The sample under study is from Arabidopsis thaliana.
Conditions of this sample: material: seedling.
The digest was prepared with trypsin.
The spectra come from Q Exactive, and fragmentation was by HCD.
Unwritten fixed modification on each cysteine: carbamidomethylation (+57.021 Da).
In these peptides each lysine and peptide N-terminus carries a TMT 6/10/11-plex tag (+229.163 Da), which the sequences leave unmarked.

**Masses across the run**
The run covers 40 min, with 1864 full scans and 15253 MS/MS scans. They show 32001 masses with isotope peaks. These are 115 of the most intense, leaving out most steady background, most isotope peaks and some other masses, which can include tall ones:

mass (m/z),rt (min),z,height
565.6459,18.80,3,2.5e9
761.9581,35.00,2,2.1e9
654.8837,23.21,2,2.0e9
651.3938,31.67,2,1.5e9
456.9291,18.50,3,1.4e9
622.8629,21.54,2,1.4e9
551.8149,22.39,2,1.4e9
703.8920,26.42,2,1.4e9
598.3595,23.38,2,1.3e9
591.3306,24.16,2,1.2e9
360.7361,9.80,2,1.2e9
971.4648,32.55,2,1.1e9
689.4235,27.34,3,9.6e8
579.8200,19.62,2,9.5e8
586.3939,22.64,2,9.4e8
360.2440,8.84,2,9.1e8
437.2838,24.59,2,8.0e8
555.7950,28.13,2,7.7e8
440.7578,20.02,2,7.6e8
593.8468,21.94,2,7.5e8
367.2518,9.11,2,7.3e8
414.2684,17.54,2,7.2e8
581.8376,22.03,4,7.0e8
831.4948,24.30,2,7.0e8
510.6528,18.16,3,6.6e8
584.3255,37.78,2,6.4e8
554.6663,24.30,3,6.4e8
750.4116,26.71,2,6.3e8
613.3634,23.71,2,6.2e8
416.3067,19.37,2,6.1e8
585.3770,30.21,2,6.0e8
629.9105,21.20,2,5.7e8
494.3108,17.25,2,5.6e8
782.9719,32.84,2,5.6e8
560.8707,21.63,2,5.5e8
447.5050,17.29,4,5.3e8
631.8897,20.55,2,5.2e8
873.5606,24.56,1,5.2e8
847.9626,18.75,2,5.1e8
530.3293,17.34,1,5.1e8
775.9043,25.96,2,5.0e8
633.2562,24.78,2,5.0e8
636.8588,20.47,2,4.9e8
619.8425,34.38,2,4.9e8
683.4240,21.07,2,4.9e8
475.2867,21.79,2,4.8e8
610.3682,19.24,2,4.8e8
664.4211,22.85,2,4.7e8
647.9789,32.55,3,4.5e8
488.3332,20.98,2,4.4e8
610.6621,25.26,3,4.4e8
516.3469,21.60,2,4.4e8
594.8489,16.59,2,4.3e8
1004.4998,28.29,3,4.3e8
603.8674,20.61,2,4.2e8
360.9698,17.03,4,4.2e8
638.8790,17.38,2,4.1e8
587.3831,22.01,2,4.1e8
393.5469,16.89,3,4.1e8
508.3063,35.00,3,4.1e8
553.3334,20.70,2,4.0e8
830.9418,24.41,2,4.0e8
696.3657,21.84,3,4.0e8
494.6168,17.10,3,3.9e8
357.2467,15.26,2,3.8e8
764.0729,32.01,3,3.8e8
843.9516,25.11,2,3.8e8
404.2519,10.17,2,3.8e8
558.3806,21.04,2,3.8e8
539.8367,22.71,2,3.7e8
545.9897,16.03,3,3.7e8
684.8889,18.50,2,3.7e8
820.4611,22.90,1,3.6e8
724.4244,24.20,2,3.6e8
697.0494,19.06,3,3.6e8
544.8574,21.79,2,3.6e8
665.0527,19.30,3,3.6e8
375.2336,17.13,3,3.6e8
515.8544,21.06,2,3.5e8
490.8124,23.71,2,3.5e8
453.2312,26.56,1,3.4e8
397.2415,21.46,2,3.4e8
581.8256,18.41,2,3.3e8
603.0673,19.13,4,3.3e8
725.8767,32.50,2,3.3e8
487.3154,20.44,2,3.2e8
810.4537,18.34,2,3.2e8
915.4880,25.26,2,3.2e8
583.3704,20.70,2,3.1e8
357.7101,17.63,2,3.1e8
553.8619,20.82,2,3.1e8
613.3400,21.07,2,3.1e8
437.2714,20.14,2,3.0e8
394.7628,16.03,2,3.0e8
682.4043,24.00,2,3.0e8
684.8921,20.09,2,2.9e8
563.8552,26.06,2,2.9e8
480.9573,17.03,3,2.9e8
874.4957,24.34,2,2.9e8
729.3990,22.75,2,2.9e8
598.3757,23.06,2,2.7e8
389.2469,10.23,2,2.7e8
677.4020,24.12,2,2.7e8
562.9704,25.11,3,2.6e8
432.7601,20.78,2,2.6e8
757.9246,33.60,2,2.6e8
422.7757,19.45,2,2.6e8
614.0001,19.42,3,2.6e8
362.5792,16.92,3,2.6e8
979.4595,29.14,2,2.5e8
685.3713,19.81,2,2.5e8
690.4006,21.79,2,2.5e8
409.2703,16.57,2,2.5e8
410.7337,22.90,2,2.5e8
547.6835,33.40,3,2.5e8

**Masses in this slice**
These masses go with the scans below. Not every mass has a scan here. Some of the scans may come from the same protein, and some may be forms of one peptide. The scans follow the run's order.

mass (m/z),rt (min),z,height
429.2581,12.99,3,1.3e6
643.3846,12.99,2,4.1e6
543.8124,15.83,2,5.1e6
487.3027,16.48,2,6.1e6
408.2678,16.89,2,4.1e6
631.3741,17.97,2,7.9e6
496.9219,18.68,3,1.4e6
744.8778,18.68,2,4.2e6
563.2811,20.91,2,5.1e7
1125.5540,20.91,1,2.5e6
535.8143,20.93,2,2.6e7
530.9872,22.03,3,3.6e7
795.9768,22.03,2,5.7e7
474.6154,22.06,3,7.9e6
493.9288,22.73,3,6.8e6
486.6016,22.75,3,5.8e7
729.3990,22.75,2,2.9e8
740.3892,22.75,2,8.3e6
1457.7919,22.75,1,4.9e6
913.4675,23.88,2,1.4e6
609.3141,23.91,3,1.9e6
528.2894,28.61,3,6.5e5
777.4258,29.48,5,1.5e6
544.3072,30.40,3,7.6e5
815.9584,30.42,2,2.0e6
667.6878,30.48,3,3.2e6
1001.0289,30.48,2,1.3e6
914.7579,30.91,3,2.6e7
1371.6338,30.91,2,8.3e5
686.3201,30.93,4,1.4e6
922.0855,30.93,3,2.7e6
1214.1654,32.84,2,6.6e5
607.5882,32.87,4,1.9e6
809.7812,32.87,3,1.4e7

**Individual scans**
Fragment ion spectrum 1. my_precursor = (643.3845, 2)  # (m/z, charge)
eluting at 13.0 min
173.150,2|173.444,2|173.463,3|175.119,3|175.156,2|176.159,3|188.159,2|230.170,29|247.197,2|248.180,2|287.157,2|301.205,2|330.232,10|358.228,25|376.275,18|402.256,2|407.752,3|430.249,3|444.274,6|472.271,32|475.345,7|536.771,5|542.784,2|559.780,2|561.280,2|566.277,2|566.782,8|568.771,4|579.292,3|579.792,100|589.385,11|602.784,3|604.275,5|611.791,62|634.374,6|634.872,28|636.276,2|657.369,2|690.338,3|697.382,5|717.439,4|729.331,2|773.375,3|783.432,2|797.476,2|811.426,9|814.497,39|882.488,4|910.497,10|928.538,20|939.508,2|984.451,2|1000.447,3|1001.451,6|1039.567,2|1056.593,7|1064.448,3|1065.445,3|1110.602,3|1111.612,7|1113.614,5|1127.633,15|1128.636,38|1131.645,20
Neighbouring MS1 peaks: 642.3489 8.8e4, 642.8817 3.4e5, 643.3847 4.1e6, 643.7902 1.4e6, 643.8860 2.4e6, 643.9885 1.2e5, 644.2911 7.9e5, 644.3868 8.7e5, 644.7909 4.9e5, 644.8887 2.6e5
Peak identities: y5 (814.497); b2 (472.271); whole tag (230.170); p-NH3++ (634.872); b1 (358.228); y6 (928.538); y1 (376.275); y3 (589.385); a1 (330.232); b6 (910.497); b5 (811.426); y2 (475.345); a2 (444.274); p-H2O++ (634.374); b4 (697.382); y4 (717.439); y5++ (407.752); y5-NH3 (797.476); a5 (783.432)
Best match: QNPQNVK 99%

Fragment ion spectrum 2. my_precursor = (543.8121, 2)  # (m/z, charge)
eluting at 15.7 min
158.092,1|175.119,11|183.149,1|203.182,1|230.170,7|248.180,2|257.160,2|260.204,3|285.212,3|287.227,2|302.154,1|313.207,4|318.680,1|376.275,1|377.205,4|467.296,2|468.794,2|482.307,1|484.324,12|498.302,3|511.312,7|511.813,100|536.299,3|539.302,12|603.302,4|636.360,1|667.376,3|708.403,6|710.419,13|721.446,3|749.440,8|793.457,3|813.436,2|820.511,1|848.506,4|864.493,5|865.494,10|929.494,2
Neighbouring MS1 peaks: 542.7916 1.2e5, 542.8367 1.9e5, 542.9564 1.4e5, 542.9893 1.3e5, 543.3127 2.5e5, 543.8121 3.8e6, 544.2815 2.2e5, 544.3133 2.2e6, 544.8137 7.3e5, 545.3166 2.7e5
Peak identities: p-CH4SO++ (511.813); y6 (710.419); b3-CH4SO (539.302); y4 (484.324); y1 (175.119); b5-CH4SO (749.440); whole tag (230.170); b6-CH4SO (848.506); b1 (377.205); b3 (603.302); y2-NH3 (257.160); b5 (813.436); y4-NH3 (467.296); y1-NH3 (158.092)
Best match: M[Oxidation]PEPIVR 95%

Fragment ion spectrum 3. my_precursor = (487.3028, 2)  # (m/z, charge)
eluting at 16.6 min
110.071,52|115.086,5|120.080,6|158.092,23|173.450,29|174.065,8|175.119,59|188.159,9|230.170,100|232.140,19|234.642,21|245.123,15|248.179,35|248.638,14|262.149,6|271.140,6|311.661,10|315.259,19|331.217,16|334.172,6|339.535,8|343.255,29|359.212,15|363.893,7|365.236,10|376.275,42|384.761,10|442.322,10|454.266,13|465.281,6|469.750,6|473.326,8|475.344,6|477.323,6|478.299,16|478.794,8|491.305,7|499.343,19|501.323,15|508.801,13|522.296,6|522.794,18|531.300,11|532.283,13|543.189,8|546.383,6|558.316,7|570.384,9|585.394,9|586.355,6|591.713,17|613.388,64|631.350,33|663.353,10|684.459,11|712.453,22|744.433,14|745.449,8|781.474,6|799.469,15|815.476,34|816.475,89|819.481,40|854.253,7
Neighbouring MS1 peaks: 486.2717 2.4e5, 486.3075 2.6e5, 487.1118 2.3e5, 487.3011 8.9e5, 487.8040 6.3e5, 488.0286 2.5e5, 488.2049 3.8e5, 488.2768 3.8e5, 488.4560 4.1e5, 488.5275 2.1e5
Peak identities: whole tag (230.170); b4 (613.388); y1 (175.119); y6 (631.350); b1 (343.255); y1-NH3 (158.092); b5 (712.453); b3 (499.343); a1 (315.259); p-H2O++ (478.299); y2-NH3 (245.123); y5 (532.283); a5 (684.459); b2 (442.322); a4 (585.394); p-NH3++ (478.794); y2 (262.149); b6-H2O (781.474); int VGN (271.140)
Best match: IVGNVSR 95%

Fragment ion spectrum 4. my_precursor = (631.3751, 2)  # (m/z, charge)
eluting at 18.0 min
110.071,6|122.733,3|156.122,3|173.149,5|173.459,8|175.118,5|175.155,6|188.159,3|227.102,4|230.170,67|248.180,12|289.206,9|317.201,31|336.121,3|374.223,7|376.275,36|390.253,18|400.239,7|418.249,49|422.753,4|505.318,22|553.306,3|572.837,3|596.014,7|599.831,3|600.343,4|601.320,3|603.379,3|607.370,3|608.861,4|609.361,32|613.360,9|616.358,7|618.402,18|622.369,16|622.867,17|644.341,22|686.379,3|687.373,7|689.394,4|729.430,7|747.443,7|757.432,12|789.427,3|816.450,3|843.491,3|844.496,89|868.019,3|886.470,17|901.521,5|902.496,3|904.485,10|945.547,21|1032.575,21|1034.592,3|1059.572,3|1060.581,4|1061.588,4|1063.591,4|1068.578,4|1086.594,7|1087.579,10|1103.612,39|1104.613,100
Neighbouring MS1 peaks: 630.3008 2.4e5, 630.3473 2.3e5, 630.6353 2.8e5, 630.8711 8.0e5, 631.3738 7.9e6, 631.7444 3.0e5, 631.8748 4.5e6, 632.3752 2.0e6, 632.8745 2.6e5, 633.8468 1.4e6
Peak identities: y5 (844.496); whole tag (230.170); b2 (418.249); y1 (376.275); b1 (317.201); y2 (505.318); b4 (644.341); y6 (945.547); a2 (390.253); y3 (618.402); b6 (886.470); p-H2O++ 13C (622.867); p-H2O++ (622.369); b5 (757.432); a1 (289.206); y4++ (374.223); b2-H2O (400.239); y4 (747.443); y4-H2O (729.430); y5++ (422.753); int PE (227.102)
Best match: STPEIEK 99%

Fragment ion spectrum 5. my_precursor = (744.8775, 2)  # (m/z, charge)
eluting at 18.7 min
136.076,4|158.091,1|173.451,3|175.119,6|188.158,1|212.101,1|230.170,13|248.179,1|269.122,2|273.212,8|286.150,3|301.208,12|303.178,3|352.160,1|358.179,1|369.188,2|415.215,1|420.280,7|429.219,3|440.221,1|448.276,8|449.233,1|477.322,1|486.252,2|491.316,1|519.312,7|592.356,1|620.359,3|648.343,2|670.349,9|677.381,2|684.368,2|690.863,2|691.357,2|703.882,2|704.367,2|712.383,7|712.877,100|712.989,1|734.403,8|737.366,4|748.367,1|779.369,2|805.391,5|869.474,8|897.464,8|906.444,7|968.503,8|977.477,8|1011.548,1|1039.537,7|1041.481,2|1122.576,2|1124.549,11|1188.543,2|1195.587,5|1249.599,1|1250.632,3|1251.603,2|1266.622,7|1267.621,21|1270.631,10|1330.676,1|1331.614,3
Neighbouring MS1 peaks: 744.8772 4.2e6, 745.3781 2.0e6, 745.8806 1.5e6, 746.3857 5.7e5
Peak identities: p-CH4SO++ (712.877); whole tag (230.170); b1 (301.208); y11-CH4SO (1124.549); a7 (869.474); b8 (968.503); b6 (734.403); b7 (897.464); a1 (273.212); b2 (448.276); y10-CH4SO (977.477); b9 (1039.537); a2 (420.280); b3 (519.312); y9-CH4SO (906.444); y1 (175.119); y8-CH4SO (805.391); Imm-Y (136.076); b4 (620.359); y2-NH3 (286.150); y2 (303.178); b11-CH4SO (1250.632); b10-CH4SO (1122.576); b5 (677.381); y11 (1188.543); y10 (1041.481); a3 (491.316); y1-NH3 (158.091); a9 (1011.548); y7-CH4SO (748.367)
Best match: AFATGGYAAM[Oxidation]QR 99%

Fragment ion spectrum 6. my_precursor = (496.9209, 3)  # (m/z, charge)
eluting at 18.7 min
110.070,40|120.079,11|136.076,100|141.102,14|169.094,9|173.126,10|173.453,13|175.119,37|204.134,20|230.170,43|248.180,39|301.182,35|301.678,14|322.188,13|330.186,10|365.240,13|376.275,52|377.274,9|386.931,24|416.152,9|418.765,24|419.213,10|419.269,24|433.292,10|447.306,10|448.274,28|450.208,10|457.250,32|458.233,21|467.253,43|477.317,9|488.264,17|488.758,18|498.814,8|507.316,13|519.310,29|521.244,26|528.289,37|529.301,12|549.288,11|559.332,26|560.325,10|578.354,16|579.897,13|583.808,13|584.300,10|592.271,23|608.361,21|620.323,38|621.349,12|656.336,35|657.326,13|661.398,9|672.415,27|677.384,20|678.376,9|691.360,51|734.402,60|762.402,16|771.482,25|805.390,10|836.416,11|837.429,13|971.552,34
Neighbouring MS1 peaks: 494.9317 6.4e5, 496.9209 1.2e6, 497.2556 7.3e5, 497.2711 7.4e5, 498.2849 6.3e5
The same neutral mass as scan 5, in a different charge state and at about the same time. The peaks in common include scan 5's b2, b3, b5, b6 and y1.
Peak identities: Imm-Y (136.076); b6 (734.402); whole tag (230.170); y5-CH4SO (528.289); y1 (175.119); y4-CH4SO (457.250); b3 (519.310); b2 (448.274); y4 (521.244); b5 (677.384); Imm-F (120.079); y8-CH4SO (805.390); y3 (450.208)
Best match: AFATGGYAAM[Oxidation]QR 98%

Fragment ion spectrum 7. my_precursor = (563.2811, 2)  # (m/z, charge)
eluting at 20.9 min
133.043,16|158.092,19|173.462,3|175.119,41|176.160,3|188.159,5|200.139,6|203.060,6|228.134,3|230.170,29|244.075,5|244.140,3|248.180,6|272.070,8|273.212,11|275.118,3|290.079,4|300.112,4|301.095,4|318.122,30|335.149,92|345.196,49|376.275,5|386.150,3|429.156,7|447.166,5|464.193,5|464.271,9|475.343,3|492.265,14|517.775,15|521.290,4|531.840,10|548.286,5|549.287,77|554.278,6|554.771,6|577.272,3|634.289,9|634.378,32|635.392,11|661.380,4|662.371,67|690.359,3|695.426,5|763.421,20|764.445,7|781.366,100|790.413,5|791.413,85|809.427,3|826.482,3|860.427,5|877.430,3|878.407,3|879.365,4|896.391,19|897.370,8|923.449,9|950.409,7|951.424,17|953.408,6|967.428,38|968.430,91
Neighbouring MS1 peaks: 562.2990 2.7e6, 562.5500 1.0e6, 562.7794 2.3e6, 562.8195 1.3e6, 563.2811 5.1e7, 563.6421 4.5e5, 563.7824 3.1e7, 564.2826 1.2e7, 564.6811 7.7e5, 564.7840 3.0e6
Peak identities: y6 (781.366); y2 (335.149); b5 (791.413); b3 (549.287); b4 (662.371); b1 (345.196); y1 (175.119); a4 (634.378); y2-NH3 (318.122); whole tag (230.170); a5 (763.421); y1-NH3 (158.092); Imm-C(cam) (133.043); b2 (492.265); a2 (464.271); int EC-H2O (272.070); p-H2O++ (554.278); p-NH3++ (554.771); y3 (464.193); y3-NH3 (447.166); int EC (290.079); a3 (521.290); y4 (577.272)
Best match: DFGIECR 99%

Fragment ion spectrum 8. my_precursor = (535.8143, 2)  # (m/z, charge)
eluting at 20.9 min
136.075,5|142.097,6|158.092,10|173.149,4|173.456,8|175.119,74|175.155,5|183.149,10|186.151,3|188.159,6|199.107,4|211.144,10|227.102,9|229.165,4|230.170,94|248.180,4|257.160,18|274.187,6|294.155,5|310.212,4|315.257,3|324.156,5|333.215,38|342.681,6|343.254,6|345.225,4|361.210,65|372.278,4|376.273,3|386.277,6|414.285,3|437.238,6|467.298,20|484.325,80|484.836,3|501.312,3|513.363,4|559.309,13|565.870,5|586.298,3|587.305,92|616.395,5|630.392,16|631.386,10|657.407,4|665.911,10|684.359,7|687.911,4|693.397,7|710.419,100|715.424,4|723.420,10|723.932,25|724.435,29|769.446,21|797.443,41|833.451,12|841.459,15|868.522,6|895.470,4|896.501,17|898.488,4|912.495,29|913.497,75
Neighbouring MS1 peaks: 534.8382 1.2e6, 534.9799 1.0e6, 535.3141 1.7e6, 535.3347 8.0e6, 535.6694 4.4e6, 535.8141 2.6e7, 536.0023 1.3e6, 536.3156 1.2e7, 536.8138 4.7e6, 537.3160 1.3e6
Compared with scan 2, this peptide measures about 16.00 Da lighter. Recurring here: that scan's y1, y4 and y6. Moved by the same mass: scan 2's b1 to 361.210, b3 to 587.305, b5 to 797.443.
Peak identities: y6 (710.419); whole tag (230.170); b3 (587.305); y4 (484.325); y1 (175.119); b1 (361.210); b5 (797.443); a1 (333.215); a5 (769.446); y4-NH3 (467.298); y2-NH3 (257.160); a3 (559.309); y1-NH3 (158.092); int PI (211.144); int PI-CO (183.149); int PE (227.102); b4 (684.359); y6-NH3 (693.397); int PEPI (437.238); y2 (274.187); int PEP (324.156); int PIV (310.212); int PE-CO (199.107)
Best match: MPEPIVR 99%

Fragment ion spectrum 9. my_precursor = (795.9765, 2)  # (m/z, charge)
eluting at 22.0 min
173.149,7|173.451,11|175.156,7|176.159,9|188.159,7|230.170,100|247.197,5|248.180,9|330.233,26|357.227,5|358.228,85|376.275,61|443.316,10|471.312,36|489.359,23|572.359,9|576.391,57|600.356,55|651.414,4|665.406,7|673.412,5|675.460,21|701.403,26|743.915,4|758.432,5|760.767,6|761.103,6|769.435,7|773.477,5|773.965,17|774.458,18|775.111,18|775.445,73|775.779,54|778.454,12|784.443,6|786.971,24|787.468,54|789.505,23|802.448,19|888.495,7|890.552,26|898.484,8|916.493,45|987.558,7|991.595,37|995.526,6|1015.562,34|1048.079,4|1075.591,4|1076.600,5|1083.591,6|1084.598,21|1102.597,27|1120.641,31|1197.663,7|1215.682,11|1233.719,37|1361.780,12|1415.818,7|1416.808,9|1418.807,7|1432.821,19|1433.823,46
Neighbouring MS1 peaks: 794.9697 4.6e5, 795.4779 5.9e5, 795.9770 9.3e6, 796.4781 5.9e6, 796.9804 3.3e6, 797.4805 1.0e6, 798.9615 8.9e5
Peak identities: whole tag (230.170); b1 (358.228); y1 (376.275); y3 (576.391); b3 (600.356); p-NH3++ (787.468); b6 (916.493); y9 (1233.719); y7 (991.595); b2 (471.312); b7 (1015.562); y8 (1120.641); b8 (1102.597); y6 (890.552); a1 (330.233); b4 (701.403); p-H2O++ (786.971); y5 (789.505); y2 (489.359); y4 (675.460); b5 (802.448); a5 (774.458); b9 (1215.682); a2 (443.316); a3 (572.359); b6-H2O (898.484); b9-H2O (1197.663); a6 (888.495); b5-H2O (784.443); a4 (673.412)
Best match: QLETTNVSLK 99%

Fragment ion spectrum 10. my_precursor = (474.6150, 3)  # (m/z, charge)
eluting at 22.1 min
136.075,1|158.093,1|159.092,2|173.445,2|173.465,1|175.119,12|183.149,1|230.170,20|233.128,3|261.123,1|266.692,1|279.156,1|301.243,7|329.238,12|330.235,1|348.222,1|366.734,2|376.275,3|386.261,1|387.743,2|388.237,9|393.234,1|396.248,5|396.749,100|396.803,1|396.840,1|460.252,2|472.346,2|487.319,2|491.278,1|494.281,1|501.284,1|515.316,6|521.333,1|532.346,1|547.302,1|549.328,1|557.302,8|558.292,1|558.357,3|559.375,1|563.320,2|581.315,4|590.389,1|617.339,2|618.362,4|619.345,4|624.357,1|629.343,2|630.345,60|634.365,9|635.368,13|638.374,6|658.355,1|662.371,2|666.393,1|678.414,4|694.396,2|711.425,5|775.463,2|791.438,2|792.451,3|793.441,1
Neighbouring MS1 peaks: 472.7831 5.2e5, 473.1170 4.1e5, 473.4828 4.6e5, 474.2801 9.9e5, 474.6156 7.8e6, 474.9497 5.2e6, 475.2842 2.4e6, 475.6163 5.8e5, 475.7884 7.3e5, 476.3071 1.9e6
Peak identities: y4++ (396.749); b3 (630.345); whole tag (230.170); b1 (329.238); y1 (175.119); y4-NH3++ (388.237); a1 (301.243); b2 (515.316); y3-NH3 (678.414); int PY-CO (233.128); y4-NH3 (775.463); a2 (487.319); Imm-W (159.092); y6++ (547.302); y3++ (348.222); b6++ (624.357); y2++ (266.692); y1-NH3 (158.093); int PY (261.123); Imm-Y (136.075)
Best match: VWDPYKR 99%

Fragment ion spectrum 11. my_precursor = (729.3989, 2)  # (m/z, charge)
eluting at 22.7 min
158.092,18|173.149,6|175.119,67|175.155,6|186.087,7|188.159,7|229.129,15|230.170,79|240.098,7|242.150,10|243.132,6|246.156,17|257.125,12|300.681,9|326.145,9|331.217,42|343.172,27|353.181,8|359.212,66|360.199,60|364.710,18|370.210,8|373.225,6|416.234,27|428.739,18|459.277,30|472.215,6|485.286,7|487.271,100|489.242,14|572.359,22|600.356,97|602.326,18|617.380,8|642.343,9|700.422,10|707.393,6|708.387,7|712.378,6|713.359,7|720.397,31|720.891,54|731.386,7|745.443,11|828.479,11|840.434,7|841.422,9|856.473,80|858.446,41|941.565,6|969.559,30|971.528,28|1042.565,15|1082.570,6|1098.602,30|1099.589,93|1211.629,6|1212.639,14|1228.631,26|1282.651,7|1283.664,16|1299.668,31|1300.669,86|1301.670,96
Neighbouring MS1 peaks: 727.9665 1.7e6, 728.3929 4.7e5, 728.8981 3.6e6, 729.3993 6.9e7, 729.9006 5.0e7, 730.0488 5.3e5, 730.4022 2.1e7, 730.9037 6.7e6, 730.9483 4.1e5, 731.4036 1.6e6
Peak identities: b3 (487.271); b4 (600.356); y10 (1099.589); b6 (856.473); whole tag (230.170); y1 (175.119); b1 (359.212); y3 (360.199); p-NH3++ (720.891); a1 (331.217); y7 (858.446); p-H2O++ (720.397); a3 (459.277); b8 (1098.602); b7 (969.559); y8 (971.528); y3-NH3 (343.172); b2 (416.234); a4 (572.359); y1-NH3 (158.092); y5 (602.326); y2 (246.156); y2-NH3 (229.129); y9 (1042.565); y4 (489.242); b9 (1212.639); int QQ (257.125); a6 (828.479); int IQ (242.150); y7-NH3 (841.422); int IQQ (370.210); y6-NH3 (713.359); y7-H2O (840.434); int NA (186.087); y4-NH3 (472.215); int LE (243.132); a7 (941.565); y6-H2O (712.378)
Best match: EGAIQQLENAR 99%

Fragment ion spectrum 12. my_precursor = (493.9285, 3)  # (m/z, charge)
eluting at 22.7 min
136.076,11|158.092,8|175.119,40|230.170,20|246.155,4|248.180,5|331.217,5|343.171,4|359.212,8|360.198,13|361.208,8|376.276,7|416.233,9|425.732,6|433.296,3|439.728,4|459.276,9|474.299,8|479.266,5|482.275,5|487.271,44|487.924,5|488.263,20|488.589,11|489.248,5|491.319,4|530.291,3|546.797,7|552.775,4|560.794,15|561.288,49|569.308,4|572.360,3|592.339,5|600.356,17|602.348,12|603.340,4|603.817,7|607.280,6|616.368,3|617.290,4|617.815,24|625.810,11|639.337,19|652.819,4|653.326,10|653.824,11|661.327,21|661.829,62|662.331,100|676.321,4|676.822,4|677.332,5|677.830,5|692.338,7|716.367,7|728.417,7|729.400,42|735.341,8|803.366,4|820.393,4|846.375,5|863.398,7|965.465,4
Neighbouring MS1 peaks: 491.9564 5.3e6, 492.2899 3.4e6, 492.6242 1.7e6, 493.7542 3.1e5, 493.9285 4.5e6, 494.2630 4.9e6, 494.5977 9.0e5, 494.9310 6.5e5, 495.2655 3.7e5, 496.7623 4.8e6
Against scan 11, the neutral mass is about 21.98 Da heavier. Recurring here: that scan's b1, b2, b3, b4, y1, y2 and y3.
Peak identities: y10++ (561.288); b3 (487.271); y1 (175.119); whole tag (230.170); b4 (600.356); y3 (360.198); a3 (459.276); b2 (416.233); b1 (359.212); y6-NH3 (735.341); y1-NH3 (158.092); y7-NH3 (863.398); b5 (728.417); y5-NH3 (607.280); a1 (331.217); p-H2O+++ (487.924); y2 (246.155); y3-NH3 (343.171); y10-NH3++ (552.775); a4 (572.360)
Best match: EGAIQQLENAR, carrying a sodium ion in place of a proton (+21.982 Da) at an undetermined site 90%

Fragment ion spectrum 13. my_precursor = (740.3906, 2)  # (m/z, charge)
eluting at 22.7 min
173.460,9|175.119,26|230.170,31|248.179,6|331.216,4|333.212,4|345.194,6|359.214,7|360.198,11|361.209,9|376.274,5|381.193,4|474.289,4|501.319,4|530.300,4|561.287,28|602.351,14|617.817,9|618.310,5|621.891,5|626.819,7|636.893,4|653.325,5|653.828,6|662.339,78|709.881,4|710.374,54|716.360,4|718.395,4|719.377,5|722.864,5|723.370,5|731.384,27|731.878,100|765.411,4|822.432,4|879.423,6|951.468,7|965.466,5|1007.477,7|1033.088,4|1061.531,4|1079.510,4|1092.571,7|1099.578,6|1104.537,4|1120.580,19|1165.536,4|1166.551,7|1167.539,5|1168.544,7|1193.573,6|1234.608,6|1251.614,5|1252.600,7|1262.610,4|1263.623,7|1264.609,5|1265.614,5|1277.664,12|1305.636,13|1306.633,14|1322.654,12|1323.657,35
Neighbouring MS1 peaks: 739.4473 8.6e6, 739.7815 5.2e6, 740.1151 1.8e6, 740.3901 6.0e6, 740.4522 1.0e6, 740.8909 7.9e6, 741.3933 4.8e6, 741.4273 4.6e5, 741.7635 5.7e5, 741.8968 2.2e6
Peak identities: no ion series assigned
Best match: unidentified

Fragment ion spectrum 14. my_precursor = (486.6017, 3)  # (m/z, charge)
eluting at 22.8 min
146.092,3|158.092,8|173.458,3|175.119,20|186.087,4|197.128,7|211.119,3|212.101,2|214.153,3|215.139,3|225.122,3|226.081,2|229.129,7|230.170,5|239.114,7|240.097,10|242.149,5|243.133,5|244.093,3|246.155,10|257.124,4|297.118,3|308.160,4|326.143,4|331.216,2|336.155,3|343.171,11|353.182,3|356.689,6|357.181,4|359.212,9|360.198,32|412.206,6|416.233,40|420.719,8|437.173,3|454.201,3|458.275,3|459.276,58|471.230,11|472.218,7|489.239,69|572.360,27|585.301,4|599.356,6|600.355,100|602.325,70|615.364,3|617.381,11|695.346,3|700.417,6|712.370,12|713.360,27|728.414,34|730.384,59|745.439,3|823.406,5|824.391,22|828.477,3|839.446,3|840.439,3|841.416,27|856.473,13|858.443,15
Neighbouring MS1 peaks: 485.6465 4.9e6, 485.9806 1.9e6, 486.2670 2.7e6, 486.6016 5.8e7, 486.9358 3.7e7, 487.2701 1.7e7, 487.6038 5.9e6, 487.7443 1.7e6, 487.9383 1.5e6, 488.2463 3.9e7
Same neutral mass as scan 11, in a different charge state and at about the same time. The peaks in common include that scan's b4, b6, y1, y2, y3, y4, y5 and y7.
Peak identities: b4 (600.355); y5 (602.325); y4 (489.239); y6 (730.384); a3 (459.276); b2 (416.233); b5 (728.414); y3 (360.198); a4 (572.360); y6-NH3 (713.360); y7-NH3 (841.416); y1 (175.119); y7 (858.443); b6 (856.473); y6-H2O (712.370); y3-NH3 (343.171); y4-H2O (471.230); y2 (246.155); b1 (359.212); y7-H2O++ (420.719); y1-NH3 (158.092); y4-NH3 (472.218); y2-NH3 (229.129); y6-H2O++ (356.689); a5 (700.417); whole tag (230.170); int LE (243.133); int IQ (242.149); y6-NH3++ (357.181); int NA (186.087); int QQ (257.124); y5-NH3 (585.301); a6 (828.477); b6-NH3 (839.446); int EN (244.093); int LE-CO (215.139); int IQ-CO (214.153); int LE-H2O (225.122); int EN-H2O (226.081); a1 (331.216)
Best match: EGAIQQLENAR 99%

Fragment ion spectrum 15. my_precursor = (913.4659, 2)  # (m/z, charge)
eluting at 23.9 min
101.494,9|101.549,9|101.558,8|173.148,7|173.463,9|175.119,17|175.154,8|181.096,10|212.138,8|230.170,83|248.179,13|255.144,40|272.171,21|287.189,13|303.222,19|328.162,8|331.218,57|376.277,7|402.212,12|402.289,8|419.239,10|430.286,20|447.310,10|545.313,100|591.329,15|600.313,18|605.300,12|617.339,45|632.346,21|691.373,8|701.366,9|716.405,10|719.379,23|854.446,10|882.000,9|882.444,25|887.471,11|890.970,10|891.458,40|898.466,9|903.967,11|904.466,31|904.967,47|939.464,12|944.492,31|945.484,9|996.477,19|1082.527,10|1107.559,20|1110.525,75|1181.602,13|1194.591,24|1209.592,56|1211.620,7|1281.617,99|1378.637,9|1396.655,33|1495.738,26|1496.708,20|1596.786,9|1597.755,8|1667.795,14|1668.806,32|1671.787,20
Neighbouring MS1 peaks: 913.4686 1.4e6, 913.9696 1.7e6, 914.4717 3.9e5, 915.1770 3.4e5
Peak identities: b3 (545.313); y12 (1281.617); whole tag (230.170); b9 (1110.525); b1 (331.218); b10 (1209.592); p-H2O++ 13C (904.967); y5 (617.339); y2-NH3 (255.144); y13 (1396.655); p-H2O++ (904.466); y9 (944.492); b6 (882.444); y11 (1194.591); b5 (719.379); y2 (272.171); b4 (632.346); b2 (430.286); y10 (1107.559); b8 (996.477); a1 (303.222); y5-NH3 (600.313); y1 (175.119); a10 (1181.602); b7 (939.464); y3-NH3 (402.212); y8 (887.471); y6 (716.405); a9 (1082.527); y3 (419.239); a6 (854.446); b5-H2O (701.366); y13-H2O (1378.637); a2 (402.289); int GGNV (328.162)
Best match: TVDSSYGGNVPTFPR 99%

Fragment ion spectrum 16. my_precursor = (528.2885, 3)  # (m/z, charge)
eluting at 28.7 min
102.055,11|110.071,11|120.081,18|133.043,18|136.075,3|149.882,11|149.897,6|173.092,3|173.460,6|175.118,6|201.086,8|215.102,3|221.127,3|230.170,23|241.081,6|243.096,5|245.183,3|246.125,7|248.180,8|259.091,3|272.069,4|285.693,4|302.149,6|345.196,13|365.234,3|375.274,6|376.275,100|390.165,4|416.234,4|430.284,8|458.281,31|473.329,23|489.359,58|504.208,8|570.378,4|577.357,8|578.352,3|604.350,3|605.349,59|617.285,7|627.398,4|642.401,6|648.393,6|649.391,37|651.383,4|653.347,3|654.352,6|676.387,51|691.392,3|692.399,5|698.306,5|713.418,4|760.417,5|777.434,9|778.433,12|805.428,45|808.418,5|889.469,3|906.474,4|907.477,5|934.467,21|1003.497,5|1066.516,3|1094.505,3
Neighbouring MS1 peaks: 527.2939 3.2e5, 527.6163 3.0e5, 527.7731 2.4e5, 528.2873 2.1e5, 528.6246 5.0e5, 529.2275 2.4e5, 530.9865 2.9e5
Peak identities: y1 (376.275); b3 (605.349); y2 (489.359); b4 (676.387); b5 (805.428); y3 (649.391); b2 (458.281); whole tag (230.170); b6 (934.467); Imm-F (120.081); Imm-C(cam) (133.043); b1 (345.196); y4 (778.433); Imm-E (102.055); a5 (777.434); int AE (201.086); a2 (430.284); a3 (577.357); int EE-H2O (241.081); a4 (648.393); y4-H2O (760.417); y5 (907.477); a6 (906.474); int EE (259.091); y5-H2O (889.469); y2++ (245.183); b7 (1094.505); int AE-CO (173.092)
Best match: DLFAEECLK 99%

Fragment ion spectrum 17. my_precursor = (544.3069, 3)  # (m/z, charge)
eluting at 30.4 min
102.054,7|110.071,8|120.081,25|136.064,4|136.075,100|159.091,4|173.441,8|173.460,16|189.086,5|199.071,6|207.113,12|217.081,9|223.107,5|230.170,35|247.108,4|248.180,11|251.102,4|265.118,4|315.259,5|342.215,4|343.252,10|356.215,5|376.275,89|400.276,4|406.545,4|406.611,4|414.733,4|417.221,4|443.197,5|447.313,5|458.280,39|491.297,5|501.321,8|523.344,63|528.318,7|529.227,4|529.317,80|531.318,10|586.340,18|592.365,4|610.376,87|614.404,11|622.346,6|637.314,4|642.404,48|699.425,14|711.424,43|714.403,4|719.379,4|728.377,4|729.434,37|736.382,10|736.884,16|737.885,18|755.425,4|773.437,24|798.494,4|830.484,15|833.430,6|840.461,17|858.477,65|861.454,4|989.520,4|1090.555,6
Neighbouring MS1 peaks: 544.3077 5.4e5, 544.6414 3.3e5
Peak identities: Imm-Y (136.075); y1 (376.275); y3 (610.376); b3 (529.317); b6 (858.477); y2 (523.344); b4 (642.404); b5-H2O (711.424); b2 (458.280); b5 (729.434); whole tag (230.170); Imm-F (120.081); y4 (773.437); b6-H2O (840.461); a6 (830.484); a4 (614.404); b1 (343.252); int SE (217.081); a3 (501.321); Imm-E (102.054); b8-H2O (1090.555); int SE-H2O (199.071); int YS-CO (223.107); int SE-CO (189.086); a1 (315.259); int YS (251.102); y3-H2O (592.365); y4-H2O (755.425); y6 (989.520)
Best match: IDAISEYSFK 99%

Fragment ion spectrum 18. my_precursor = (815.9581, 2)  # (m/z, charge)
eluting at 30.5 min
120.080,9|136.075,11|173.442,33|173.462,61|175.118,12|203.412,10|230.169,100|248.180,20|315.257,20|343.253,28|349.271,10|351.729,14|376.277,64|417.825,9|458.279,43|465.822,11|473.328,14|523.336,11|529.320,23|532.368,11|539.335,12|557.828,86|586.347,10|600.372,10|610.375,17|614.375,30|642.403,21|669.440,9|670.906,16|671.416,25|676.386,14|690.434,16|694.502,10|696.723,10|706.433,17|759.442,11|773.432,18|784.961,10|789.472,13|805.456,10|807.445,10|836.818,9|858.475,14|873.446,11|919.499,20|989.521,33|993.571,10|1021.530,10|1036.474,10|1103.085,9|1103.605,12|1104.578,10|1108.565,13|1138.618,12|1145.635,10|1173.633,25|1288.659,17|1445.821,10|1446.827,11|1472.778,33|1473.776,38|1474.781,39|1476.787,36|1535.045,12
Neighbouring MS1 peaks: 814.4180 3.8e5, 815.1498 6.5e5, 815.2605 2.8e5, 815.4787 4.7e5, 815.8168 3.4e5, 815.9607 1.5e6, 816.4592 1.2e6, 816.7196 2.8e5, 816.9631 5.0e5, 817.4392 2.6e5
Same neutral mass as scan 17, in a different charge state and at about the same time. The peaks in common include scan 17's b3, b4, b6, y1, y2, y3, y4 and y6.
Peak identities: whole tag (230.169); y1 (376.277); b2 (458.279); y6 (989.521); b1 (343.253); y8 (1173.633); b3 (529.320); b4 (642.403); a1 (315.257); y4 (773.432); y9 (1288.659); y3 (610.375); b6 (858.475); b8 (1108.565); Imm-Y (136.075); y2 (523.336); p-NH3++ (807.445); b7 (1021.530); Imm-F (120.080)
Best match: IDAISEYSFK 99%

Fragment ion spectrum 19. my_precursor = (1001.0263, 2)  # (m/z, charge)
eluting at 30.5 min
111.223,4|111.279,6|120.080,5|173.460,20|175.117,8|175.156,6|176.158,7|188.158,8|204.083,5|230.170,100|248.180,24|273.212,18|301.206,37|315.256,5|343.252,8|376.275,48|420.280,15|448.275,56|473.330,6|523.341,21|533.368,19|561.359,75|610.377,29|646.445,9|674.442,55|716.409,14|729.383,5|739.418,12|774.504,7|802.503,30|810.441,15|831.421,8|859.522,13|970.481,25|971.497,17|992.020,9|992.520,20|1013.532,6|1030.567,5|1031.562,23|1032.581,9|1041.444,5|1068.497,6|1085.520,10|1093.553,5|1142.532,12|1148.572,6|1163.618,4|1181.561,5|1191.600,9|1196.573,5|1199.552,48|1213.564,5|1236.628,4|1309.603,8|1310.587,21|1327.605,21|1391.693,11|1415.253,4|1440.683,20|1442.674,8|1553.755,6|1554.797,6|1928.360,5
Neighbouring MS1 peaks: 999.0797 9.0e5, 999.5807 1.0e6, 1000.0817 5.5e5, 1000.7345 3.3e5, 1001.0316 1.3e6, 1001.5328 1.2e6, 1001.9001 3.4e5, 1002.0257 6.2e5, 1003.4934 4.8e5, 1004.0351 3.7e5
Peak identities: whole tag (230.170); b3 (561.359); b2 (448.275); b4 (674.442); y1 (376.275); y9 (1199.552); b1 (301.206); b5 (802.503); y3 (610.377); y6 (970.481); b8 (1031.562); y2 (523.341); y10-NH3 (1310.587); y10 (1327.605); y11 (1440.683); p-NH3++ (992.520); a3 (533.368); a1 (273.212); y5 (810.441); a2 (420.280); b6 (859.522); y4 (739.418); y8 (1142.532); b11 (1391.693); y7 (1085.520); p-H2O++ (992.020); b9 (1191.600); a4 (646.445); y10-H2O (1309.603); a5 (774.504); y12 (1553.755); y7-NH3 (1068.497); y9-H2O (1181.561); Imm-F (120.080)
Best match: AFLLQGGDCAESFK 99%

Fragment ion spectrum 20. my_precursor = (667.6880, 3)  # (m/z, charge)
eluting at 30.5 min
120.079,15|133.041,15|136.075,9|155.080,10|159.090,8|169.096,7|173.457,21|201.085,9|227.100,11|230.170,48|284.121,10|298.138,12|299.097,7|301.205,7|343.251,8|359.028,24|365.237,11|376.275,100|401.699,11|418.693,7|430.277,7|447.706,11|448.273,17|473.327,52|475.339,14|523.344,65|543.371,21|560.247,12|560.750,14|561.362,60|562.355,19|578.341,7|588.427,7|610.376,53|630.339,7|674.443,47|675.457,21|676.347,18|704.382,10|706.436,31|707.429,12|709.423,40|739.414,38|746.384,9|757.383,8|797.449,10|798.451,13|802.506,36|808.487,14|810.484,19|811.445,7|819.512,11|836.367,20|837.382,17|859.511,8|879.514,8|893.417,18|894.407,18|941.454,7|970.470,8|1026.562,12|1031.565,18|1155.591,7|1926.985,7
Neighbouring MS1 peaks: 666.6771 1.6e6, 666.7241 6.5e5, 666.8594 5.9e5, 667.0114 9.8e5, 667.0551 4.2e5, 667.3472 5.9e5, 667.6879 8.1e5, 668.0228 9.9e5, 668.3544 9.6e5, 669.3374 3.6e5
Same neutral mass as scan 19, in a different charge state and at about the same time. The peaks in common include scan 19's b5, b6, b8, y1, y2, y3, y4 and y6.
Peak identities: y1 (376.275); y2 (523.344); b3 (561.362); y3 (610.376); whole tag (230.170); b4 (674.443); y4 (739.414); b5 (802.506); b8 (1031.565); b2 (448.273); Imm-F (120.079); Imm-C(cam) (133.041); b6 (859.511); y6 (970.470); b1 (301.205)
Best match: AFLLQGGDCAESFK 99%

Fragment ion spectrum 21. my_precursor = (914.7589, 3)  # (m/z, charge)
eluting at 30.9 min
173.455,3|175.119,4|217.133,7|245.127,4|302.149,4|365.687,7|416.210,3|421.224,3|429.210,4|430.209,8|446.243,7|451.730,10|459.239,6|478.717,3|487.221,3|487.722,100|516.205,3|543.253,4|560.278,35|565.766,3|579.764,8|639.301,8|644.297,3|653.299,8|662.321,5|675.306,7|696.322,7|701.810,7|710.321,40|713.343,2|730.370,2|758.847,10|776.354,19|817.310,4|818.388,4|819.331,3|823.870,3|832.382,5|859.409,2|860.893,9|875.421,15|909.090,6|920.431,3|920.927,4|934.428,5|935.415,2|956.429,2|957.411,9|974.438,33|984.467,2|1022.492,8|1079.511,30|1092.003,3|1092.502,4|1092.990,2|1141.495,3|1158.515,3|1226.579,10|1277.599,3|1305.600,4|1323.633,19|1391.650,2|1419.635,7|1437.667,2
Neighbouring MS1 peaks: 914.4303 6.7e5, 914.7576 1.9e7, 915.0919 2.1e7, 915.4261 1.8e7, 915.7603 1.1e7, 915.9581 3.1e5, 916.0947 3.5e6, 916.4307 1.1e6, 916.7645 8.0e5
Peak identities: b6++ (487.722); b10++ (710.321); y5 (560.278); b6 (974.438); y10 (1079.511); y7 (776.354); y12 (1323.633); y8 (875.421); y11 (1226.579); b11++ (758.847); b6-NH3 (957.411); b13++ (860.893); b9++ (653.299); b8++ (579.764); y9 (1022.492); b5++ (430.209); b4++ (365.687); b10 (1419.635); b10-NH3++ (701.810); y6 (675.306); p-NH3+++ (909.090); b2 (459.239); b12++ (832.382); b14++ (934.428); y12++ (662.321); b17++ 13C (1092.502); y5-NH3 (543.253); y4-NH3 (429.210); y1 (175.119); int PFG (302.149); b9 (1305.600); y2-NH3 (245.127); b6-H2O++ (478.717); b12-NH3++ (823.870); b8 (1158.515); int DRDE (516.205); b9-H2O++ (644.297); b17++ (1092.003); a9 (1277.599); b8-NH3 (1141.495); y13 (1437.667); b4-NH3 (713.343); b6-H2O (956.429); b4 (730.370); b5 (859.409)
Best match: NDRDEDPSFNPFGFVTDNPSSR 99%

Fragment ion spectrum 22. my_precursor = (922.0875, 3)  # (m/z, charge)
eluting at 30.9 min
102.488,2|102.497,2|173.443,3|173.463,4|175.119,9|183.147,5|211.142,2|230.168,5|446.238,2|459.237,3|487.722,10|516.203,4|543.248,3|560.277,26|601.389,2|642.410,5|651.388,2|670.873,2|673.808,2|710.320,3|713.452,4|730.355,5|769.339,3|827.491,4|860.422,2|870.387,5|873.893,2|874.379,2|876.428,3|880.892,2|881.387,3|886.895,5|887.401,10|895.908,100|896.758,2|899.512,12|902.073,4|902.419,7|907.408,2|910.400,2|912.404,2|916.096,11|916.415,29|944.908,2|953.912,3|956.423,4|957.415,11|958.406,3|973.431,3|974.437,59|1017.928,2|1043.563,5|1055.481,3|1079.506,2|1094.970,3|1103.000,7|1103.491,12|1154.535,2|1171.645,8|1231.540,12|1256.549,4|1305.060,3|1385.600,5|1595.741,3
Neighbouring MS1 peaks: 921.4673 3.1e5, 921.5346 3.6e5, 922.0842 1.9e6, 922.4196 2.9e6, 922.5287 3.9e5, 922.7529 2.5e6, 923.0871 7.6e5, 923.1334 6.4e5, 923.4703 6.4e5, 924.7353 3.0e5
Peak identities: y16++ (895.908); b6 (974.437); p-NH3+++ (916.415); y5 (560.277); y11-NH3 (1231.540); p-H2O+++ (916.096); b6-NH3 (957.415); y16-NH3++ (887.401); b6++ (487.722); y1 (175.119); b17++ (1103.000); whole tag (230.168); y16-H2O++ (886.895); b4 (730.355); int DRDE (516.203); b6-H2O (956.423); b2 (459.237); y20+++ (769.339); y5-NH3 (543.248); b10++ (710.320); y18++ (1017.928); y17-NH3++ (944.908); y4 (446.238)
Best match: NDRDEDPSFNPFGFVTDNPSSR + a sodium ion in place of a proton (+21.982 Da) (site open) 40%; none of these 60%

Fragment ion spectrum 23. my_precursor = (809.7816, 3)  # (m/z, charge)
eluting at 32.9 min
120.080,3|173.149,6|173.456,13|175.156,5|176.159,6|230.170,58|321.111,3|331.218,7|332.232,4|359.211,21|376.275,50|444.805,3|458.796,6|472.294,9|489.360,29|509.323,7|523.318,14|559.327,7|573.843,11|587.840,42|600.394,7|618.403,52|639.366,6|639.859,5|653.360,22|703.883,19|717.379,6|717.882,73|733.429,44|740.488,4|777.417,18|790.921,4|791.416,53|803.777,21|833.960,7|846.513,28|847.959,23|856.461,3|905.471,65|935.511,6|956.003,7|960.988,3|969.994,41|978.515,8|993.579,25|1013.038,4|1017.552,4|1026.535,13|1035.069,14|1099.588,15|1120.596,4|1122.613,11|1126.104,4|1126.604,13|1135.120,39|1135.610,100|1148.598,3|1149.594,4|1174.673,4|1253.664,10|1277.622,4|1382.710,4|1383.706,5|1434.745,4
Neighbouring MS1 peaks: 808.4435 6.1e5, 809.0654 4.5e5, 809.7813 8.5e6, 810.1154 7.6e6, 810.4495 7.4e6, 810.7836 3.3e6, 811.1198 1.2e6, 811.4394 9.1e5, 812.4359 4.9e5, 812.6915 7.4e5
Peak identities: b8++ (717.882); b11++ (905.471); whole tag (230.170); b9++ (791.416); y3 (618.403); y1 (376.275); y4 (733.429); b6++ (587.840); b12++ (969.994); y2 (489.360); y5 (846.513); y6 (993.579); b10++ (847.959); b7++ (653.360); b1 (359.211); p-H2O+++ (803.777); b5++ (523.318); y13++ (1035.069); b13++ (1026.535); y7 (1122.613); y8 (1253.664); b2 (472.294); y12++ (978.515); a1 (331.218); y3-H2O (600.394); b3 (559.327); b4++ (458.796); y9 13C (1383.706); b6 (1174.673); y9 (1382.710); b8 (1434.745); b12-H2O++ (960.988); Imm-F (120.080)
Best match: ELSKEEMEFLDEIK 99%

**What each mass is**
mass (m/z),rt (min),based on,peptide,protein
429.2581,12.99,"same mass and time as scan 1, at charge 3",QNPQNVK,hypothetical protein (A0A178W824)
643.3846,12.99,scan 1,QNPQNVK,hypothetical protein (A0A178W824)
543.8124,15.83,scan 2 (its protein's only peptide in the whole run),M[Oxidation]PEPIVR,FUM1 (or a close relative) (rests on one peptide)
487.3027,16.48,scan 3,IVGNVSR,NOT1
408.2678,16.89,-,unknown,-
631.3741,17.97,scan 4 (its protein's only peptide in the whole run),STPEIEK,TRM9 (rests on one peptide)
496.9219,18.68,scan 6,AFATGGYAAM[Oxidation]QR,a variant or close relative of DHS1
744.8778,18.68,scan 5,AFATGGYAAM[Oxidation]QR,a variant or close relative of DHS1
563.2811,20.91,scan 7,DFGIECR,At5g28840
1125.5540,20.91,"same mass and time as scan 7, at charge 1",DFGIECR,At5g28840
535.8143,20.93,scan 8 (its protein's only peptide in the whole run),MPEPIVR,FUM1 (or a close relative) (rests on one peptide)
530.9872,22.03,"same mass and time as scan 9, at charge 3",QLETTNVSLK,At5g28840
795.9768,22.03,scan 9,QLETTNVSLK,At5g28840
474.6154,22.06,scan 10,VWDPYKR,CPP1
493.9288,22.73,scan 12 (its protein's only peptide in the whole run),EGAIQQLENAR + a sodium ion in place of a proton (+21.982 Da) (site open),atpF (rests on one peptide)
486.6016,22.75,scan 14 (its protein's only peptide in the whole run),EGAIQQLENAR,atpF (rests on one peptide)
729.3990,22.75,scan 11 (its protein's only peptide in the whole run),EGAIQQLENAR,atpF (rests on one peptide)
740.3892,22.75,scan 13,unknown,-
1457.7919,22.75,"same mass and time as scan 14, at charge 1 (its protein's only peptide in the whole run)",EGAIQQLENAR,atpF (rests on one peptide)
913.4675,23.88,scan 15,TVDSSYGGNVPTFPR,CPP1
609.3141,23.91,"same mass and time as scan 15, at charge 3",TVDSSYGGNVPTFPR,CPP1
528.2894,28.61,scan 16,DLFAEECLK,NOT1
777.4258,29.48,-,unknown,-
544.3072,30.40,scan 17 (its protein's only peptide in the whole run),IDAISEYSFK,At3g04760 (rests on one peptide)
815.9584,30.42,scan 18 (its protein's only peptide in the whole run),IDAISEYSFK,At3g04760 (rests on one peptide)
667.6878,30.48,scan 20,AFLLQGGDCAESFK,DHS1
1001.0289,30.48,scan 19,AFLLQGGDCAESFK,DHS1
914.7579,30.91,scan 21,NDRDEDPSFNPFGFVTDNPSSR,hypothetical protein (A0A178W824)
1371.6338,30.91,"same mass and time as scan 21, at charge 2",NDRDEDPSFNPFGFVTDNPSSR,hypothetical protein (A0A178W824)
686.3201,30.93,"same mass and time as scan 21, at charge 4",NDRDEDPSFNPFGFVTDNPSSR,hypothetical protein (A0A178W824)
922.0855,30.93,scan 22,"NDRDEDPSFNPFGFVTDNPSSR plus a sodium ion in place of a proton (+21.982 Da), site not determined (only a guess)","hypothetical protein (A0A178W824), if the peptide is right"
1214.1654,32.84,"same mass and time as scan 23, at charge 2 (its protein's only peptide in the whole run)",ELSKEEMEFLDEIK,VDE1 (rests on one peptide)
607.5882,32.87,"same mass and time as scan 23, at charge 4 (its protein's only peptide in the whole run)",ELSKEEMEFLDEIK,VDE1 (rests on one peptide)
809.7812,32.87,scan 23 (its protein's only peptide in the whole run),ELSKEEMEFLDEIK,VDE1 (rests on one peptide)

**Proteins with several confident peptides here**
- Scans 1 and 21: 2 peptides of hypothetical protein (At1g52510, A0A178W824). These scans cover residues 52-73 and 347-353 of its 380 residues. Scan 22 may belong here too.
- Scans 3 and 16: 2 peptides of Transcription regulator (NOT1, F4HVV6). These scans cover residues 322-328 and 626-634 of its 2431 residues.
- Scans 5, 6, 19 and 20: 2 peptides of Phospho-2-dehydro-3-deoxyheptonate aldolase 1, chloroplastic (DHS1, P29976) or of its close relatives.
- Scans 7 and 9: 2 peptides of GDP-mannose 3,5-epimerase (At5g28840, Q93VR3). These scans cover residues 152-161 and 191-197 of its 377 residues.
- Scans 10 and 15: 2 peptides of Protein CHAPERONE-LIKE PROTEIN OF POR1, chloroplastic (CPP1, Q9FN50). These scans cover residues 49-63 and 66-72 of its 258 residues.